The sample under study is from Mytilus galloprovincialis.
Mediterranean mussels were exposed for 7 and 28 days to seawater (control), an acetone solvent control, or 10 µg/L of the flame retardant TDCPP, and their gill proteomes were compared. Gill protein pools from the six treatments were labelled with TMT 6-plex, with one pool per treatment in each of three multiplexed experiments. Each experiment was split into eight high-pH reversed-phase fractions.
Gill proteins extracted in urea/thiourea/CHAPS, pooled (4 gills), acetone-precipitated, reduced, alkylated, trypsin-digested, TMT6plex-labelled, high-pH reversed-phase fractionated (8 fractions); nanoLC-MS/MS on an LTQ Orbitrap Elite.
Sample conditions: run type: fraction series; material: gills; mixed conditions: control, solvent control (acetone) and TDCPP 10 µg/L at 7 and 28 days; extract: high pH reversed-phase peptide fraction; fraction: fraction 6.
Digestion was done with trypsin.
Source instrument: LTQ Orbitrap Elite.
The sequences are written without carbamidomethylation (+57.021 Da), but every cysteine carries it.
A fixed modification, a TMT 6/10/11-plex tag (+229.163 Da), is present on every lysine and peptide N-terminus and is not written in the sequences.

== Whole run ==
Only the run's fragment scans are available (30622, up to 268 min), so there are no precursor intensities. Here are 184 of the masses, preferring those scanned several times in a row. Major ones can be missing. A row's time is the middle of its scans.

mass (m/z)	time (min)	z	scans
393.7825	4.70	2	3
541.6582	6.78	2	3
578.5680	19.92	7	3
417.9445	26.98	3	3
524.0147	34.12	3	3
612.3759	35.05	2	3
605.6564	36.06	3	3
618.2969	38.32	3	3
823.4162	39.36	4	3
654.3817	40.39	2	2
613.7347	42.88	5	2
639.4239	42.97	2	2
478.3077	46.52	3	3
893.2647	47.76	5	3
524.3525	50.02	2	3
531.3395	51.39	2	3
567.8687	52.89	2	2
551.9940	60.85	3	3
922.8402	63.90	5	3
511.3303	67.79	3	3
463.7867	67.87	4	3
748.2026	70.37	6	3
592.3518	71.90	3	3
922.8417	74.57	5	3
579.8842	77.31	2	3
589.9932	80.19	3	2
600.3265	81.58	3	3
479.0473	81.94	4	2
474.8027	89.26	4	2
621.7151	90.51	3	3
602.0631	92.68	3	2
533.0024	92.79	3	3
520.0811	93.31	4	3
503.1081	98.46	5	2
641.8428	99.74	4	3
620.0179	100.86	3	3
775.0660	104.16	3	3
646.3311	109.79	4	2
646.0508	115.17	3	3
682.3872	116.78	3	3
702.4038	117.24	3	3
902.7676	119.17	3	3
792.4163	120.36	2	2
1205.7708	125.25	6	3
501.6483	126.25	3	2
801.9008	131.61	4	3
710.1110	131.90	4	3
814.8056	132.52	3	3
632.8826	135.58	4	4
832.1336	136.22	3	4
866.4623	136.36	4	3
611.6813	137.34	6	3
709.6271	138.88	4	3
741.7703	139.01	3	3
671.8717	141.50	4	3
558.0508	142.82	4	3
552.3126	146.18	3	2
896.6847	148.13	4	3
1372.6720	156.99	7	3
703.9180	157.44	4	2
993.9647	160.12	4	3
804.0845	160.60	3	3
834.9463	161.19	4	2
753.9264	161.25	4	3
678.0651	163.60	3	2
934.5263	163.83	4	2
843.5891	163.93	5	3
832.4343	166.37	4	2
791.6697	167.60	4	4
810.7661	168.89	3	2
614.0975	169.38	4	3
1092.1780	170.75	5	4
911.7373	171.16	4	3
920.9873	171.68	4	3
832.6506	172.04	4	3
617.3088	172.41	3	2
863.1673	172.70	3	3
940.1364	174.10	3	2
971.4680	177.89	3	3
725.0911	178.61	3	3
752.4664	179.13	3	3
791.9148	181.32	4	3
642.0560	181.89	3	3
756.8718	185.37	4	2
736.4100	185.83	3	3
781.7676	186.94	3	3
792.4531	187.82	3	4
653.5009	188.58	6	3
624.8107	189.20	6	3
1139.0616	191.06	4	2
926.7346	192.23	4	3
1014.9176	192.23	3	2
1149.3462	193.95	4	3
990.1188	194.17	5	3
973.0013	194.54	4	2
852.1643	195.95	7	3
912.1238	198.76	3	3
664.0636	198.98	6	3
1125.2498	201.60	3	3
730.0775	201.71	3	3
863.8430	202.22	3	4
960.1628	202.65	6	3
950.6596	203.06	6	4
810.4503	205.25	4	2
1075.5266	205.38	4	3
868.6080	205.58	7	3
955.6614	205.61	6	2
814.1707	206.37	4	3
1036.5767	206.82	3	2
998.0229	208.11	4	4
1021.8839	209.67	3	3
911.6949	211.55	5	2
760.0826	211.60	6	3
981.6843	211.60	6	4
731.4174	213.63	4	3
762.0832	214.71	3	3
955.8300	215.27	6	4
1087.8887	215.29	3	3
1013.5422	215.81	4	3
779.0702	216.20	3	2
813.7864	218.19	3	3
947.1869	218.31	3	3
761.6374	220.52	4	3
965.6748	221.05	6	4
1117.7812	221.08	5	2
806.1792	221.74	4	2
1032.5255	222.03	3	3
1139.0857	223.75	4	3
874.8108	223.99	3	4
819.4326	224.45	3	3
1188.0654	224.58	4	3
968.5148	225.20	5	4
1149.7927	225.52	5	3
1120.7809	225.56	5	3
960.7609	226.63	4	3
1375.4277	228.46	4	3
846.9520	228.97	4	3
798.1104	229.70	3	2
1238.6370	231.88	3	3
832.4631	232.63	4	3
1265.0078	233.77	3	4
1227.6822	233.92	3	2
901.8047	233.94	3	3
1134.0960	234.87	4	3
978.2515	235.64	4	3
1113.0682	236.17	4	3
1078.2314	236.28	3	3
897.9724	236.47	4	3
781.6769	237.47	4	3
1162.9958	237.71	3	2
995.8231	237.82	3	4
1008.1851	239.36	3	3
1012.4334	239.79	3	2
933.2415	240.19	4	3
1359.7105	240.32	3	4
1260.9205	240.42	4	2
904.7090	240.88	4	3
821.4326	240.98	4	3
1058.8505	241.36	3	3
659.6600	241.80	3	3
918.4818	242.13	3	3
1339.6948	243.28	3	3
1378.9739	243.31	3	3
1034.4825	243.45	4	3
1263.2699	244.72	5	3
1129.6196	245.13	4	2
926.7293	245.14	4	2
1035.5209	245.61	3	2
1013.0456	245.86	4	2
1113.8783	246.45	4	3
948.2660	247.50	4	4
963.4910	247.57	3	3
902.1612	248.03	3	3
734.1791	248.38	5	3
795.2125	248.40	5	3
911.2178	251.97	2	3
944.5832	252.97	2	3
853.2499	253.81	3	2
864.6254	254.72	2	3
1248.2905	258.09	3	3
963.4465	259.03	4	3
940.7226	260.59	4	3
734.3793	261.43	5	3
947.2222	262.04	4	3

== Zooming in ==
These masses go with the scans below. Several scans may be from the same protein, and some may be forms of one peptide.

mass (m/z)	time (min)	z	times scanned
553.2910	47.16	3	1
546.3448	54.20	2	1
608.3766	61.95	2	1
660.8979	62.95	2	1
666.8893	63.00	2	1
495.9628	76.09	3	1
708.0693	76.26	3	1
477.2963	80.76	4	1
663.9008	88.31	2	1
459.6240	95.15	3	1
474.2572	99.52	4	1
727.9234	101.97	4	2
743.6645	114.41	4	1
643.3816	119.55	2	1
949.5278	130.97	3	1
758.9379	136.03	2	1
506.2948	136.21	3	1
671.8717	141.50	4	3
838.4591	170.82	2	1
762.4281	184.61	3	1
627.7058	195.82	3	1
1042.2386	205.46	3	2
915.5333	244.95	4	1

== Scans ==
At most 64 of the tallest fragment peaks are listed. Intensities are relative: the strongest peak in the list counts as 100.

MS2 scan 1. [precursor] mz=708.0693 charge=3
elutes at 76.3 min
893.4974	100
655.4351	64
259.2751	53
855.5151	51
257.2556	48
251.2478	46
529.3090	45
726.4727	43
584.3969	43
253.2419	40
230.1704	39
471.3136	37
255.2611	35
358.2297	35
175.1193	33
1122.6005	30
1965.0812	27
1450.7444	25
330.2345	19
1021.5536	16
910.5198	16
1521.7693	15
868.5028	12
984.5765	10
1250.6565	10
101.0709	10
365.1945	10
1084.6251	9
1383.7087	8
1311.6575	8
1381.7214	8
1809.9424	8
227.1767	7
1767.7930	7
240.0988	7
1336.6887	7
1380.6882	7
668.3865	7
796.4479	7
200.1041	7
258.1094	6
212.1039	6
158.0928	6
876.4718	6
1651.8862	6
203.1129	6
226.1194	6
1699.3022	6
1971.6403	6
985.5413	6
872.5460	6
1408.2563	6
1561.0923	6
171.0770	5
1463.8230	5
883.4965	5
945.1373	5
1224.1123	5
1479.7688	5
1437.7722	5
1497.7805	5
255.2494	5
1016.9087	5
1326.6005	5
Sequence: QLLAAEQTQPQRPVSAR (99%)
Peak identities:
101.0709	imm(Q)
158.0928	y1-NH3
175.1193	y1
226.1194	int. QP
227.1767	int. LL
230.1704	intact tag
240.0988	int. EQ-H2O
258.1094	int. EQ
330.2345	a1
358.2297	b1
471.3136	b2
529.3090	y5
584.3969	b3
655.4351	b4
668.3865	y6-NH3
726.4727	b5
796.4479	y7-NH3
855.5151	b6
893.4974	y8-NH3
910.5198	y8
1021.5536	y9-NH3
1084.6251	b8
1122.6005	y10-NH3
1250.6565	y11-NH3
1450.7444	y13-NH3
1521.7693	y14-NH3
1651.8862	y15

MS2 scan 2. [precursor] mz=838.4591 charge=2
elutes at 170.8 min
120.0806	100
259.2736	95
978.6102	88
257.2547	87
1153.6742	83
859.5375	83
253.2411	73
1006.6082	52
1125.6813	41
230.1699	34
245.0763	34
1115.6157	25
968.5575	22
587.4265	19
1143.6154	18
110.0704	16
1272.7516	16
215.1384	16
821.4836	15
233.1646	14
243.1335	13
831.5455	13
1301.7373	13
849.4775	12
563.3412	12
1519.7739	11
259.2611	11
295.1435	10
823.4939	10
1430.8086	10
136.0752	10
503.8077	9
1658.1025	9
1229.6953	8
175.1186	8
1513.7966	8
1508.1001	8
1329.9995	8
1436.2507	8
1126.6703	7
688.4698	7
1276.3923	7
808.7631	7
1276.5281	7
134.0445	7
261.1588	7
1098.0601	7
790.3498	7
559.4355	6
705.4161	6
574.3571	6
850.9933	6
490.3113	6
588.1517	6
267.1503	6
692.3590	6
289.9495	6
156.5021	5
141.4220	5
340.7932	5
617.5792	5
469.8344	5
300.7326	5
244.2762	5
Sequence: KTGNFFFLED (70%)
Peak identities:
120.0806	imm(F)
134.0445	y1
230.1699	intact tag
245.0763	y2-H2O
503.8077	b5 2+
559.4355	a1
587.4265	b1
688.4698	b2
831.5455	a4
859.5375	b4
978.6102	a5
1006.6082	b5
1125.6813	a6
1153.6742	b6

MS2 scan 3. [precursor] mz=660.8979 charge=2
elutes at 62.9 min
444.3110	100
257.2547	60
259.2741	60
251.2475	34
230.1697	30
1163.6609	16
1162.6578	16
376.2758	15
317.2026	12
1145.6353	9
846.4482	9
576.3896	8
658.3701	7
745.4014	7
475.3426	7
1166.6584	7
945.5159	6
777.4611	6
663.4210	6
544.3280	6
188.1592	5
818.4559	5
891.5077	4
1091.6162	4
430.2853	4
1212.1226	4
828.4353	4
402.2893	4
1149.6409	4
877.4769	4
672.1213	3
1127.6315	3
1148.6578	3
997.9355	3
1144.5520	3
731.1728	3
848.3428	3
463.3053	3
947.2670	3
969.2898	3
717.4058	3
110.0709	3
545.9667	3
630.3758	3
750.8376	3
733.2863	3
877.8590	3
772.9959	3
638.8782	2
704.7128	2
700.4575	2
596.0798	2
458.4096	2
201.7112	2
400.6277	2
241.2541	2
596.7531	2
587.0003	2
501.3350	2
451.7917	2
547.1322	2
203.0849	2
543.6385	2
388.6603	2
Sequence: SLNNSTVK (99%)
Peak identities:
230.1697	intact tag
317.2026	b1
376.2758	y1
402.2893	a2
430.2853	b2
475.3426	y2
544.3280	b3
576.3896	y3
630.3758	a4
658.3701	b4
663.4210	y4
717.4058	a5
745.4014	b5
777.4611	y5
818.4559	a6
828.4353	b6-H2O
846.4482	b6
891.5077	y6
945.5159	b7

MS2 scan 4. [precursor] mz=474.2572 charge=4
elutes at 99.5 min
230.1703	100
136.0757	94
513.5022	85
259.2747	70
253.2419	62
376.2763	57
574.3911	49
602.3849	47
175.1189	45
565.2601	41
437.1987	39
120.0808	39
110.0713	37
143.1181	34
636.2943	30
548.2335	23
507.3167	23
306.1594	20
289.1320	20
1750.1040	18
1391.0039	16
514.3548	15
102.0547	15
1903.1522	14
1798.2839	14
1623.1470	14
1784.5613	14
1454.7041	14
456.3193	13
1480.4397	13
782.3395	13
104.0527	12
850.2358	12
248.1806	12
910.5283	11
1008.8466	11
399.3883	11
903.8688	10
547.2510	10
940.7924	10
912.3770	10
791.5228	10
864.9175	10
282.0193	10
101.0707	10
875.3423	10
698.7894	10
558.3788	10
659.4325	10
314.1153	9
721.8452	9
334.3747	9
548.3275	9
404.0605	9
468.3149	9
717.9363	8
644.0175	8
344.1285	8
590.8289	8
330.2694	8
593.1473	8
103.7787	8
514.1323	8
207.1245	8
Sequence: HKLEEYAQMMR (99%)
Peak identities:
101.0707	imm(Q)
102.0547	imm(E)
104.0527	imm(M)
110.0713	imm(H)
136.0757	imm(Y)
175.1189	y1
230.1703	intact tag
289.1320	y2-NH3
306.1594	y2
437.1987	y3
547.2510	y4-H2O
548.2335	y4-NH3
548.3275	b5 2+
565.2601	y4
636.2943	y5

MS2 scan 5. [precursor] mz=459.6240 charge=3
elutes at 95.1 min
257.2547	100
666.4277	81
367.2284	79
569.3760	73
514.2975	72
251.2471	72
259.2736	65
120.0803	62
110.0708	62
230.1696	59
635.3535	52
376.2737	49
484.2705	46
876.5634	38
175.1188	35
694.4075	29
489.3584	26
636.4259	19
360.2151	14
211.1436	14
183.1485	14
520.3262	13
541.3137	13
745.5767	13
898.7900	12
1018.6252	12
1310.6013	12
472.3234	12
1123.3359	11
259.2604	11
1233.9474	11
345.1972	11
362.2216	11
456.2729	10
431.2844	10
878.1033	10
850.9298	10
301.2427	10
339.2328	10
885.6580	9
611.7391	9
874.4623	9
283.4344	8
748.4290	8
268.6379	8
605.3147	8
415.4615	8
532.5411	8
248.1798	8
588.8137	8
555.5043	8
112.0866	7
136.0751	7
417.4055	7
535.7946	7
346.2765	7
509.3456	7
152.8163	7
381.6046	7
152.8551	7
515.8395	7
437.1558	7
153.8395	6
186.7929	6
Sequence: DRPLPPLLAR (99%)
Peak identities:
112.0866	imm(R-NH3)
175.1188	y1
230.1696	intact tag
345.1972	b1
472.3234	y4
484.2705	b2-NH3
569.3760	y5
666.4277	y6
694.4075	b4-NH3
876.5634	y8
1018.6252	b7

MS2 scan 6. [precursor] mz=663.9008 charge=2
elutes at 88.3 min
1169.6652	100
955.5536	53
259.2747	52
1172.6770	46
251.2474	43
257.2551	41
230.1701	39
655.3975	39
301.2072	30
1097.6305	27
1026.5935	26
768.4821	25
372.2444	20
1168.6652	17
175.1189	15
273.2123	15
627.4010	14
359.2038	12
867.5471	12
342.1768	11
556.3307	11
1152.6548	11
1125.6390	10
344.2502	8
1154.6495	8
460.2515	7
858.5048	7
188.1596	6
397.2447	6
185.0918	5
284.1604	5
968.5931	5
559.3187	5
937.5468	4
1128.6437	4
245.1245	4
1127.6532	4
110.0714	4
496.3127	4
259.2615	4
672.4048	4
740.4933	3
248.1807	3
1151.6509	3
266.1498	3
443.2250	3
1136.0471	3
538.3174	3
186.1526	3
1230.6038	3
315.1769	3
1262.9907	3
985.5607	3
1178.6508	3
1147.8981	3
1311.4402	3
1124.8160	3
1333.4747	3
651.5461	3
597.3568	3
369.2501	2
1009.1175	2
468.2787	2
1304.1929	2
Sequence: AAPSVIVTPSR (99%)
Peak identities:
175.1189	y1
230.1701	intact tag
245.1245	y2-NH3
266.1498	int. PSV-H2O
273.2123	a1
284.1604	int. PSV
301.2072	b1
342.1768	y3-NH3
344.2502	a2
359.2038	y3
372.2444	b2
397.2447	int. PSVI
443.2250	y4-NH3
460.2515	y4
496.3127	int. PSVIV
538.3174	b4-H2O
556.3307	b4
559.3187	y5
597.3568	int. PSVIVT
627.4010	a5
655.3975	b5
672.4048	y6
768.4821	b6
858.5048	y8
867.5471	b7
937.5468	y9-H2O
955.5536	y9
968.5931	b8
1026.5935	y10

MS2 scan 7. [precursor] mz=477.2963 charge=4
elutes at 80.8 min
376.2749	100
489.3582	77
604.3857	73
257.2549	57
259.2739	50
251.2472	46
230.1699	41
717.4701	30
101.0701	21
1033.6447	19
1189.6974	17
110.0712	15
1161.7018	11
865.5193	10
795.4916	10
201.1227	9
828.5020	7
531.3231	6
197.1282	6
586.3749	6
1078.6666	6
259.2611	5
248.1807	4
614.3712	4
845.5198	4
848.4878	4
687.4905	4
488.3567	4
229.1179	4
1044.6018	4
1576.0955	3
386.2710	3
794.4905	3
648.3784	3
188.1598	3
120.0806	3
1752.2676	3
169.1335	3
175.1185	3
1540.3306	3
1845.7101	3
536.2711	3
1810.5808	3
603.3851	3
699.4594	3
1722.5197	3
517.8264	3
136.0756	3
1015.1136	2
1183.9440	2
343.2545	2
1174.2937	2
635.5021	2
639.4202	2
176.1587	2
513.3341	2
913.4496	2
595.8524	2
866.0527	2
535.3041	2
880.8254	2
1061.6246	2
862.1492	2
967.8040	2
Sequence: RPRPEPVQLDLK (99%)
Peak identities:
101.0701	imm(Q)
169.1335	int. PV-CO
197.1282	int. PV
201.1227	int. LD-CO
229.1179	int. LD
230.1699	intact tag
376.2749	y1
386.2710	b1
489.3582	y2
531.3231	b7 2+
586.3749	y3-H2O
604.3857	y3
639.4202	b3
699.4594	y4-H2O
717.4701	y4
828.5020	y5-NH3
845.5198	y5
848.4878	b5-NH3
865.5193	b5
1161.7018	a8
1189.6974	b8

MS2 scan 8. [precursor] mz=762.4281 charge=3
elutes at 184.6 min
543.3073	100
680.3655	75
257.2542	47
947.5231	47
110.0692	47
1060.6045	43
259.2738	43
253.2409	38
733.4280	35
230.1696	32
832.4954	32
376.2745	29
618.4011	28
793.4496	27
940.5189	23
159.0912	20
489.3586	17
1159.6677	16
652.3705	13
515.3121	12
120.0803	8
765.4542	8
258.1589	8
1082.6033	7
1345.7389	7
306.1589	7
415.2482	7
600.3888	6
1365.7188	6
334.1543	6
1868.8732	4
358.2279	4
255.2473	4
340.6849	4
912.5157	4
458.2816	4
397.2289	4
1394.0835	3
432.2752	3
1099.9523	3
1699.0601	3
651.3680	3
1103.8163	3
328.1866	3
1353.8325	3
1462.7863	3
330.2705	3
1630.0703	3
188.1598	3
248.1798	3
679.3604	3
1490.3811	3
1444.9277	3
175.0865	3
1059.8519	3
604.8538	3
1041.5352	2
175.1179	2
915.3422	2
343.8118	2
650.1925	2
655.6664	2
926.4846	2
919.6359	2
Sequence: QGQHLFWVLDVDELK (99%)
Peak identities:
110.0692	imm(H)
120.0803	imm(F)
159.0912	imm(W)
230.1696	intact tag
306.1589	int. FW-CO
328.1866	int. VLD
334.1543	int. FW
340.6849	b4 2+
358.2279	b1
376.2745	y1
397.2289	b5 2+
415.2482	b2
489.3586	y2
515.3121	a3
543.3073	b3
600.3888	y3-H2O
618.4011	y3
652.3705	a4
680.3655	b4
733.4280	y4
765.4542	a5
793.4496	b5
832.4954	y5
940.5189	b6
947.5231	y6
1060.6045	y7
1159.6677	y8

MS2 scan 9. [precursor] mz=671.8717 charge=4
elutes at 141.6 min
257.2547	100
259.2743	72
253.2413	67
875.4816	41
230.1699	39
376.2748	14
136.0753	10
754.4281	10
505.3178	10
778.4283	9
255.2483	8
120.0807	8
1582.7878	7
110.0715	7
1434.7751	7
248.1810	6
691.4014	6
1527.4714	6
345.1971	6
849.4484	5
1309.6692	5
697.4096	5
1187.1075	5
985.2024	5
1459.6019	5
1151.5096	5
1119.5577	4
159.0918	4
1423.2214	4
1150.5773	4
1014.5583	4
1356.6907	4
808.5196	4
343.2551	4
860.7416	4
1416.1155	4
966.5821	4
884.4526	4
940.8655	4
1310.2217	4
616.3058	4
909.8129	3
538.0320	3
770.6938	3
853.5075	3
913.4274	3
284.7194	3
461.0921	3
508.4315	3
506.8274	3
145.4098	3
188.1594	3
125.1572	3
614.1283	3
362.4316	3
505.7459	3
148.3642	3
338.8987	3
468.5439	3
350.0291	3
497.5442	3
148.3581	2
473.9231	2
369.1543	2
Sequence: DGGKEGLFEYVRPSWEK (90%)
Peak identities:
120.0807	imm(F)
136.0753	imm(Y)
159.0918	imm(W)
230.1699	intact tag
345.1971	b1
376.2748	y1
505.3178	y2
691.4014	y3
778.4283	y4
875.4816	y5
1014.5583	y6-NH3

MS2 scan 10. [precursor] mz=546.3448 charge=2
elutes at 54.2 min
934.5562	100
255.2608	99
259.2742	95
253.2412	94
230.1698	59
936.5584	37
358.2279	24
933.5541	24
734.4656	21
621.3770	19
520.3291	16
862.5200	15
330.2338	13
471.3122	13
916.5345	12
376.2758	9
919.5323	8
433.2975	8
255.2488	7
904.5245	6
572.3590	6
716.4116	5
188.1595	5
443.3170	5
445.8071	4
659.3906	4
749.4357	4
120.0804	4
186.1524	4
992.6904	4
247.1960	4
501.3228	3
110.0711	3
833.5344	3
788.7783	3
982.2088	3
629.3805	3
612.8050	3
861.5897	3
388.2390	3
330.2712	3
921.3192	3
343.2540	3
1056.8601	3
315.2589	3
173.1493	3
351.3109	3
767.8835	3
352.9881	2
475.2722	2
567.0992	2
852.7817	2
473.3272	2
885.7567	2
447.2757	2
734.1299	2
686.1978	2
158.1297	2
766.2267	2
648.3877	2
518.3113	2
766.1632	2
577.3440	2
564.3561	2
Sequence: LTAGSGK (90%)
Peak identities:
230.1698	intact tag
315.2589	a1
343.2540	b1
376.2758	y1
433.2975	y2
520.3291	y3
572.3590	b4
648.3877	y5
659.3906	b5
716.4116	b6
749.4357	y6

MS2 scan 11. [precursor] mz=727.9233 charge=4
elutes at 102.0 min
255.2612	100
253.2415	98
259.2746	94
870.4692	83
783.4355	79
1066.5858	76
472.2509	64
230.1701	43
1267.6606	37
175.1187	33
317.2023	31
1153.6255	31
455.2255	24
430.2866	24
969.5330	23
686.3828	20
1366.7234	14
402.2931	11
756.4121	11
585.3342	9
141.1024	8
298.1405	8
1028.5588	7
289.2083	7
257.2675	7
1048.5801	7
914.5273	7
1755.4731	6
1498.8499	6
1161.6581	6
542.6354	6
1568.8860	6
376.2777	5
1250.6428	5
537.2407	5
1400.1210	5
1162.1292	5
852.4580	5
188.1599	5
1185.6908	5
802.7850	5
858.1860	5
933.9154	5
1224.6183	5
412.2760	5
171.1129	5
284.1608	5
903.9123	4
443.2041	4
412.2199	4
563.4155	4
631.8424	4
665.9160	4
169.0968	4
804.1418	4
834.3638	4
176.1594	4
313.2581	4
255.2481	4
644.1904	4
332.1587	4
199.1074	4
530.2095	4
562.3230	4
Sequence: SIPAKDDKVNSPVSPTIPAER (99%)
Peak identities:
141.1024	int. PA-CO
169.0968	int. PA
171.1129	int. PT-CO
175.1187	y1
199.1074	int. PT
230.1701	intact tag
284.1608	int. SPV
289.2083	a1
298.1405	int. PAE
317.2023	b1
402.2931	a2
412.2760	b2-H2O
430.2866	b2
455.2255	y4-NH3
472.2509	y4
585.3342	y5
686.3828	y6
756.4121	int. PAKDD
783.4355	y7
852.4580	y8-H2O
870.4692	y8
969.5330	y9
1048.5801	y10-H2O
1066.5858	y10
1153.6255	y11
1185.6908	b7
1250.6428	y12-NH3
1267.6606	y12
1366.7234	y13

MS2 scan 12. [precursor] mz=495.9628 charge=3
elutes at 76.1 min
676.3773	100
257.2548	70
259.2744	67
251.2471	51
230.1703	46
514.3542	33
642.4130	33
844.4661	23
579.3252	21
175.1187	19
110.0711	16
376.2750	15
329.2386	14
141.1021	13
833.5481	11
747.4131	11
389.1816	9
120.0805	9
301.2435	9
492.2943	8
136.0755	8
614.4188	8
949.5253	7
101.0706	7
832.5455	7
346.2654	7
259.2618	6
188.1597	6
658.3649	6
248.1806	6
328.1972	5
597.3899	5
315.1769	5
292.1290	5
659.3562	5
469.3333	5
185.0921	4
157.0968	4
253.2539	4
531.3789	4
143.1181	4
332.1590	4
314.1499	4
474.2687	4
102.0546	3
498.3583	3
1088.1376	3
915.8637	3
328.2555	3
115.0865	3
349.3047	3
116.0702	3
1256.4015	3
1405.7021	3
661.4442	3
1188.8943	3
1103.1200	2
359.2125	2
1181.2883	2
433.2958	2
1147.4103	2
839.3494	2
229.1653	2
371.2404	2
Sequence: not identified

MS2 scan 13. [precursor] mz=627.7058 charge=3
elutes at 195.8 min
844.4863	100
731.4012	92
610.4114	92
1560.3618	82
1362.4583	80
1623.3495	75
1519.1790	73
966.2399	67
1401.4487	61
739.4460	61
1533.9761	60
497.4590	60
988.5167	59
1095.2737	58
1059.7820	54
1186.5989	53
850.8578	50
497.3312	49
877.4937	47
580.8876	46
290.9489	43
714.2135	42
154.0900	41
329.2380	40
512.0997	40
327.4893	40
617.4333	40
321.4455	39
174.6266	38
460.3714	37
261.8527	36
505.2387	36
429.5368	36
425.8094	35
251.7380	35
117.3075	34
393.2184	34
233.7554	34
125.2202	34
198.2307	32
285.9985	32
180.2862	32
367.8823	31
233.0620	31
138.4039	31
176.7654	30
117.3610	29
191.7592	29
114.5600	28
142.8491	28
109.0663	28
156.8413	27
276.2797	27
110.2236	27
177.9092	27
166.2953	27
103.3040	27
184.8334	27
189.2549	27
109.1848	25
Sequence: VPALEGQLIILASGDR (90%)
Peak identities:
329.2380	b1
497.3312	b3
505.2387	y5
610.4114	b4
731.4012	y7
739.4460	b5
844.4863	y8

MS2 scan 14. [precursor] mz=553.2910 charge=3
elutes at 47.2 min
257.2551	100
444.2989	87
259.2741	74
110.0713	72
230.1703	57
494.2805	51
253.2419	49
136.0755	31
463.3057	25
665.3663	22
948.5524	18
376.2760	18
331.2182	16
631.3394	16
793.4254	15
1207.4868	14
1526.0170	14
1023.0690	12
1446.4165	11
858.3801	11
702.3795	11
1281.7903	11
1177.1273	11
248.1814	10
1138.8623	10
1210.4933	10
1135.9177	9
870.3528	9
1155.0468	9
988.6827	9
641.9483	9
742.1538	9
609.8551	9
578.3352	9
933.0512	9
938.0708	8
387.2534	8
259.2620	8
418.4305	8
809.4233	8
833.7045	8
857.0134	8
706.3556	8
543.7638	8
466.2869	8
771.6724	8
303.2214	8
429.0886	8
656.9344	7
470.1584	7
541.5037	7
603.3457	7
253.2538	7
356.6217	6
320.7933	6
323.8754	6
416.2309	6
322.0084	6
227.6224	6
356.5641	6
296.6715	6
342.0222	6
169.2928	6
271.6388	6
Sequence: TYHAYQSDSK (99%)
Peak identities:
110.0713	imm(H)
136.0755	imm(Y)
230.1703	intact tag
303.2214	a1
331.2182	b1
376.2760	y1
463.3057	y2
466.2869	a2
494.2805	b2
578.3352	y3
603.3457	a3
631.3394	b3
665.3663	y4
702.3795	b4
793.4254	y5

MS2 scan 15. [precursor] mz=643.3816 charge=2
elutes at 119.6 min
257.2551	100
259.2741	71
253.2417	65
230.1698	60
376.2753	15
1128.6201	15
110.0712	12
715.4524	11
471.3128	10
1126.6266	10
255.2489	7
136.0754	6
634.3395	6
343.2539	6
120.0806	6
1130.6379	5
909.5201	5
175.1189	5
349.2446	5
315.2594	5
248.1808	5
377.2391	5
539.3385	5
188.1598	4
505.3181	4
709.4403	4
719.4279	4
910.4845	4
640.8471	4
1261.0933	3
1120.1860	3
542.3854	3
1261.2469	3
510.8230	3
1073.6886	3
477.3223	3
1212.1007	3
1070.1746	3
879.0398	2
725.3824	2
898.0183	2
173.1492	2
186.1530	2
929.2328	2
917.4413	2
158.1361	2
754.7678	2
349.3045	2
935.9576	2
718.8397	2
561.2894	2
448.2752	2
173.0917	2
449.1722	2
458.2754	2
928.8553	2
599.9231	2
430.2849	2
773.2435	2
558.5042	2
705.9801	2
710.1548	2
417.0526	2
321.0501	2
Sequence: FAEGLYK (75%)
Peak identities:
120.0806	imm(F)
136.0754	imm(Y)
230.1698	intact tag
349.2446	a1
376.2753	y1
377.2391	b1
448.2752	b2
539.3385	y2
634.3395	b4
709.4403	y4
909.5201	y6
910.4845	b6

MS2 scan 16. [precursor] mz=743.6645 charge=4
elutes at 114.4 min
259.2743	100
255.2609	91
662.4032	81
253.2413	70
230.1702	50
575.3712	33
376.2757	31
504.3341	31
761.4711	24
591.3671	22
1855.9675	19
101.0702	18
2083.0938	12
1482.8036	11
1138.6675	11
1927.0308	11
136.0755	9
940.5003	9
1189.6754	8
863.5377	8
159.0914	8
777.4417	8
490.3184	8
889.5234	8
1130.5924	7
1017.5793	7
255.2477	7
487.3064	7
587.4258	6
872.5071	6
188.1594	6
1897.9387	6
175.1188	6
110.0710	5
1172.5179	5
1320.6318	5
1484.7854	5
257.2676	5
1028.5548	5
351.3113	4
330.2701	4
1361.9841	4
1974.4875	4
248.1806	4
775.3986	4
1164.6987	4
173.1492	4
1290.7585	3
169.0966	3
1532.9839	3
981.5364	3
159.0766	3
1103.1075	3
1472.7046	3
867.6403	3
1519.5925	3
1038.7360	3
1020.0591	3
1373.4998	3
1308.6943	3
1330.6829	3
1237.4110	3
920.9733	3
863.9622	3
Sequence: KFEFQPYRGDEVQQVSAQK (99%)
Peak identities:
101.0702	imm(Q)
136.0755	imm(Y)
230.1702	intact tag
376.2757	y1
487.3064	y2-NH3
504.3341	y2
575.3712	y3
587.4258	b1
662.4032	y4
761.4711	y5
863.5377	b3
863.9622	b10 2+
872.5071	y6-NH3
889.5234	y6
1017.5793	y7
1138.6675	b5
1855.9675	b11
2083.0938	b13

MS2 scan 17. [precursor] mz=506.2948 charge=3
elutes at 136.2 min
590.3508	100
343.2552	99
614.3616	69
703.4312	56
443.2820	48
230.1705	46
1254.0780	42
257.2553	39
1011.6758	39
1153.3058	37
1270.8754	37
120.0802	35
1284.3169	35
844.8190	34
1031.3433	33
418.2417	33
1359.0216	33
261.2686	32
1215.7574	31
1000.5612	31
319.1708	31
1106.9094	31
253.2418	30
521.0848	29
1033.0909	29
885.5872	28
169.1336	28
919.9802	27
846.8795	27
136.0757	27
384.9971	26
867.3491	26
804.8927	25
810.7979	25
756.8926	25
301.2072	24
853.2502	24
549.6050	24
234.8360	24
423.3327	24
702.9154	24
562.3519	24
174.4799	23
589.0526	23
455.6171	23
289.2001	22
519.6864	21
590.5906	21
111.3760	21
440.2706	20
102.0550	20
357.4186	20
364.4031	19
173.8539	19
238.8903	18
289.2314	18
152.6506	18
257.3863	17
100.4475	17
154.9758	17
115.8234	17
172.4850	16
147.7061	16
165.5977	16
Sequence: GGVFLEAPVVGSR (99%)
Peak identities:
102.0550	imm(E)
120.0802	imm(F)
230.1705	intact tag
319.1708	y3
418.2417	y4
443.2820	b3
562.3519	a4
590.3508	b4
614.3616	y6
703.4312	b5
1000.5612	b8

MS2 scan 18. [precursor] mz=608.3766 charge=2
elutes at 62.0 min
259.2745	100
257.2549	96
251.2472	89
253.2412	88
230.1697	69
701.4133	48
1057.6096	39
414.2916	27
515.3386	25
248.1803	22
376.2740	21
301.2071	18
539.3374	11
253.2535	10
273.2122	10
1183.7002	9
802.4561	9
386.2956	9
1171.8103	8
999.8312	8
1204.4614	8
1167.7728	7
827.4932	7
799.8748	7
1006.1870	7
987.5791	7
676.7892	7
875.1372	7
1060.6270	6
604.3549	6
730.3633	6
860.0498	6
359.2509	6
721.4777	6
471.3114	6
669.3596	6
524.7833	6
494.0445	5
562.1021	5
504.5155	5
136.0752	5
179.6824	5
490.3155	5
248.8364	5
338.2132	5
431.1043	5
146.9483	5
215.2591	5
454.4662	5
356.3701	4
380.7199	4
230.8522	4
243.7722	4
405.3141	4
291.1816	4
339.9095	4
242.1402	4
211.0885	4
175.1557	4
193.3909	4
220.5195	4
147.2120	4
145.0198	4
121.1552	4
Sequence: ALTPNNK (99%)
Peak identities:
230.1697	intact tag
273.2122	a1
301.2071	b1
359.2509	y1-NH3
376.2740	y1
386.2956	a2
414.2916	b2
490.3155	y2
515.3386	b3
604.3549	y3
701.4133	y4
802.4561	y5

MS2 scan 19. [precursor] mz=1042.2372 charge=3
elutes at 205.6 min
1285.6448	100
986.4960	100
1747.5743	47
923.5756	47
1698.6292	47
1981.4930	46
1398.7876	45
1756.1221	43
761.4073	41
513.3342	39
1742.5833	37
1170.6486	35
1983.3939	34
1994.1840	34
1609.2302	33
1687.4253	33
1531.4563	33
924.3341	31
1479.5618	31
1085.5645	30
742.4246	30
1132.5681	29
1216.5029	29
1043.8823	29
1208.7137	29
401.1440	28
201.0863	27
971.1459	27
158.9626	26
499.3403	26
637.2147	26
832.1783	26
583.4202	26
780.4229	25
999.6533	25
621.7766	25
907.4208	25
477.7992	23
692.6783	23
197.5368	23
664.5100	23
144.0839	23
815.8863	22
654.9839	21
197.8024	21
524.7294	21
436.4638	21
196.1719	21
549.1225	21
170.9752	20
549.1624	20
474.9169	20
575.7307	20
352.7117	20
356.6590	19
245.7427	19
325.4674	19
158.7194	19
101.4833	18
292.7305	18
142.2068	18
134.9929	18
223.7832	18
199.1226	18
Sequence: VGLDQEDVAEVLSLGSLSCPTVIHK (90%)
Peak identities:
499.3403	b3
513.3342	y2
742.4246	b5
923.5756	y6
986.4960	b7
1085.5645	b8
1170.6486	y8
1285.6448	b10

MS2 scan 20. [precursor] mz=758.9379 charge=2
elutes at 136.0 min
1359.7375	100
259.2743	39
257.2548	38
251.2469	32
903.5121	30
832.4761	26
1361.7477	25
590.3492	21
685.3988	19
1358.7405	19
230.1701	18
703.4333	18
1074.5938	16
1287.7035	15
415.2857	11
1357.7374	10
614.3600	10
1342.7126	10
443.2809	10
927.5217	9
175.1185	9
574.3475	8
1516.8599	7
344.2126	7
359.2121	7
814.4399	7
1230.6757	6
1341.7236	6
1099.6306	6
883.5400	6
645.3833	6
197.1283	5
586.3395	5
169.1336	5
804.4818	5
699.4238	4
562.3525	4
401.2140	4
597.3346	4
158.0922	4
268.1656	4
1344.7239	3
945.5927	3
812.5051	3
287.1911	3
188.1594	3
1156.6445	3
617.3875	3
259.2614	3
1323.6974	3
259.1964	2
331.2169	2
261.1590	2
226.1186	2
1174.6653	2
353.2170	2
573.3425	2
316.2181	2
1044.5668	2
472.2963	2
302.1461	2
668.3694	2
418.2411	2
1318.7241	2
Same neutral mass as scan 17, at another charge and at about the same time. Shared peaks include scan 17's b3, b4, b5, y4 and y6.
Sequence: GGVFLEAPVVGSR (99%)
Peak identities:
158.0922	y1-NH3
175.1185	y1
230.1701	intact tag
259.1964	a1
268.1656	int. APV
287.1911	b1
302.1461	y3-NH3
316.2181	a2
344.2126	b2
353.2170	int. PVVG
401.2140	y4-NH3
415.2857	a3
418.2411	y4
443.2809	b3
562.3525	a4
590.3492	b4
597.3346	y6-NH3
614.3600	y6
668.3694	y7-NH3
685.3988	y7
703.4333	b5
804.4818	a6
814.4399	y8
832.4761	b6
903.5121	b7
927.5217	y9
1074.5938	y10
1099.6306	b9
1156.6445	y11-NH3
1230.6757	y12
1516.8599	parent

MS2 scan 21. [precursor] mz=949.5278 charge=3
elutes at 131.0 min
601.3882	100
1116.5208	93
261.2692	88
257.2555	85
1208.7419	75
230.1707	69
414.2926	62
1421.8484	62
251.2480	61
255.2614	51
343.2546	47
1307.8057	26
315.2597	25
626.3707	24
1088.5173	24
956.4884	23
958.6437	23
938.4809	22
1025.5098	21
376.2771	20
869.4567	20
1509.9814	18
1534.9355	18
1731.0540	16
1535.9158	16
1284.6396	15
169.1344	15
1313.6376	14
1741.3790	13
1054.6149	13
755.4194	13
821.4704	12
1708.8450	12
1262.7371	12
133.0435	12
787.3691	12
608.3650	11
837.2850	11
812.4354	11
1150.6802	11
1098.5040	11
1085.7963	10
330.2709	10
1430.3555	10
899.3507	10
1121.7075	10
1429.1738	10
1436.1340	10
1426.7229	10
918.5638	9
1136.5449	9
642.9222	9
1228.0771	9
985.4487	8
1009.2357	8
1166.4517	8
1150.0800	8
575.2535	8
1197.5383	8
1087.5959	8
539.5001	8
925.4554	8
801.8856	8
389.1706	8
Sequence: LAPDEGGSCPVLNVSYKPQK (99%)
Peak identities:
133.0435	imm(C(cam))
230.1707	intact tag
315.2597	a1
343.2546	b1
376.2771	y1
414.2926	b2
601.3882	y3
608.3650	b4-H2O
626.3707	b4
755.4194	b5
812.4354	b6
869.4567	b7
938.4809	b8-H2O
956.4884	b8
958.6437	y4
1088.5173	a9
1098.5040	b9-H2O
1116.5208	b9
1121.7075	y5
1208.7419	y6
1307.8057	y7
1421.8484	y8
1534.9355	y9
1708.8450	b15-NH3
1731.0540	y11

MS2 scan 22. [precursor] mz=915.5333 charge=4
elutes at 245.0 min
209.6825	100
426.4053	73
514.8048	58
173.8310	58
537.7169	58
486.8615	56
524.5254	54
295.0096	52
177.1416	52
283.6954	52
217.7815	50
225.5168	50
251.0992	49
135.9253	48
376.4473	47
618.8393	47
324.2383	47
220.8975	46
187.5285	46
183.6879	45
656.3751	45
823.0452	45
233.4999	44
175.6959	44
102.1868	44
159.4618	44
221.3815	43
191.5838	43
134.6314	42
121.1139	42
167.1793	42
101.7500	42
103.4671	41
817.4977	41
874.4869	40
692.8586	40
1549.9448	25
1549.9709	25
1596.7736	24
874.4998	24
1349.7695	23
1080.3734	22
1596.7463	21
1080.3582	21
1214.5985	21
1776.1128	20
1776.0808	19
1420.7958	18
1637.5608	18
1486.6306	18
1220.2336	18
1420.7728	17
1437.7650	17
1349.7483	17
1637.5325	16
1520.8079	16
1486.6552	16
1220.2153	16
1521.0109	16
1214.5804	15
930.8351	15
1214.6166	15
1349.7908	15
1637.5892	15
Sequence: unidentified

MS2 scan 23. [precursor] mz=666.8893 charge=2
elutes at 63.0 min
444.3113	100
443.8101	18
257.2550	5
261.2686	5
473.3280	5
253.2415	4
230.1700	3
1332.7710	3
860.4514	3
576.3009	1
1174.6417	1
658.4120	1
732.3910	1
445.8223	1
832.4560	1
Sequence: SQMVGQPK (90%)
Peak identities:
230.1700	intact tag
473.3280	y2
576.3009	b3
658.4120	y4
732.3910	b5
832.4560	a6
860.4514	b6
1332.7710	parent

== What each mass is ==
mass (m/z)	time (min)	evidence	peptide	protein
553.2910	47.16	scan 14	TYHAYQSDSK	SLIT-ROBO Rho GTPase activating protein (A0A8B6C944)
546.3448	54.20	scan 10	LTAGSGK	Aldehyde dehydrogenase (NAD+) (A0A8B6EPI5)
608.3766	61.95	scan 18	ALTPNNK	LisH domain-containing protein (A0A8B6G1G9)
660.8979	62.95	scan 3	SLNNSTVK	LisH domain-containing protein (A0A8B6G1G9)
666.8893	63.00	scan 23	SQMVGQPK	SLIT-ROBO Rho GTPase activating protein (A0A8B6C944)
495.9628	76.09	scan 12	unknown	-
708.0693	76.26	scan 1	QLLAAEQTQPQRPVSAR	Cilia- and flagella-associated protein 36 (A0A8B6C0Q6)
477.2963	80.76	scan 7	RPRPEPVQLDLK	Aldehyde dehydrogenase (NAD+) (A0A8B6EPI5)
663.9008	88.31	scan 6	AAPSVIVTPSR	Cilia- and flagella-associated protein 36 (A0A8B6C0Q6)
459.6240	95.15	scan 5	DRPLPPLLAR	Chromodomain-helicase-DNA-binding protein 4 (A0A8B6G4I7)
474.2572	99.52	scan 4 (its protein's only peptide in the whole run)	HKLEEYAQMMR	UspA domain-containing protein (A0A8B6GGW1) (rests on one peptide)
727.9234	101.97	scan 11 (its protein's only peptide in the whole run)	SIPAKDDKVNSPVSPTIPAER	Lymphocyte cytosolic protein 2 (A0A8B6F2D5) (rests on one peptide)
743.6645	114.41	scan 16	KFEFQPYRGDEVQQVSAQK	SLIT-ROBO Rho GTPase activating protein (A0A8B6C944)
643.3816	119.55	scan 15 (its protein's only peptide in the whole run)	FAEGLYK (uncertain)	ADP-ribosylhydrolase ARH3 (A0A8B6CAV0), if the peptide is right (rests on one peptide)
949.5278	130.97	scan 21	LAPDEGGSCPVLNVSYKPQK	ATP-binding cassette, sub-family E, member 1 (A0A8B6BLR4)
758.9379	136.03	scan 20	GGVFLEAPVVGSR	Cytokine-like nuclear factor N-PAC (A0A8B6GPA0)
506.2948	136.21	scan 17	GGVFLEAPVVGSR	Cytokine-like nuclear factor N-PAC (A0A8B6GPA0)
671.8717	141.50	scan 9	DGGKEGLFEYVRPSWEK	Aldehyde dehydrogenase (NAD+) (A0A8B6EPI5)
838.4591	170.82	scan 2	KTGNFFFLED (uncertain)	ATP-binding cassette, sub-family E, member 1 (A0A8B6BLR4), if the peptide is right
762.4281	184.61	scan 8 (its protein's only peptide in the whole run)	QGQHLFWVLDVDELK	C-type lectin domain-containing protein (A0A8B6GLI0) (rests on one peptide)
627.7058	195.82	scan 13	VPALEGQLIILASGDR	Cytokine-like nuclear factor N-PAC (A0A8B6GPA0)
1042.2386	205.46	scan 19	VGLDQEDVAEVLSLGSLSCPTVIHK	Cytokine-like nuclear factor N-PAC (A0A8B6GPA0)
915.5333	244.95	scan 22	unknown	-

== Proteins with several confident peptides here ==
- Scans 1 and 6: 2 peptides of Cilia- and flagella-associated protein 36 (MGAL_10B016340, A0A8B6C0Q6). These scans cover residues 267-277 and 346-362 of its 402 residues.
- Scans 3 and 18: 2 peptides of LisH domain-containing protein (MGAL_10B032743, A0A8B6G1G9). These scans cover residues 820-826 and 895-902 of its 994 residues.
- Scans 7, 9 and 10: 3 peptides of Aldehyde dehydrogenase (NAD+) (MGAL_10B059249, A0A8B6EPI5). These scans cover residues 266-272 and 484-512 of its 825 residues.
- Scans 13, 17, 19 and 20: 3 peptides of Cytokine-like nuclear factor N-PAC (MGAL_10B076947, A0A8B6GPA0). These scans cover residues 201-229 and 284-308 of its 312 residues.
- Scans 14, 16 and 23: 3 peptides of SLIT-ROBO Rho GTPase activating protein (MGAL_10B058231, A0A8B6C944). These scans cover residues 172-181, 328-346 and 481-488 of its 1145 residues.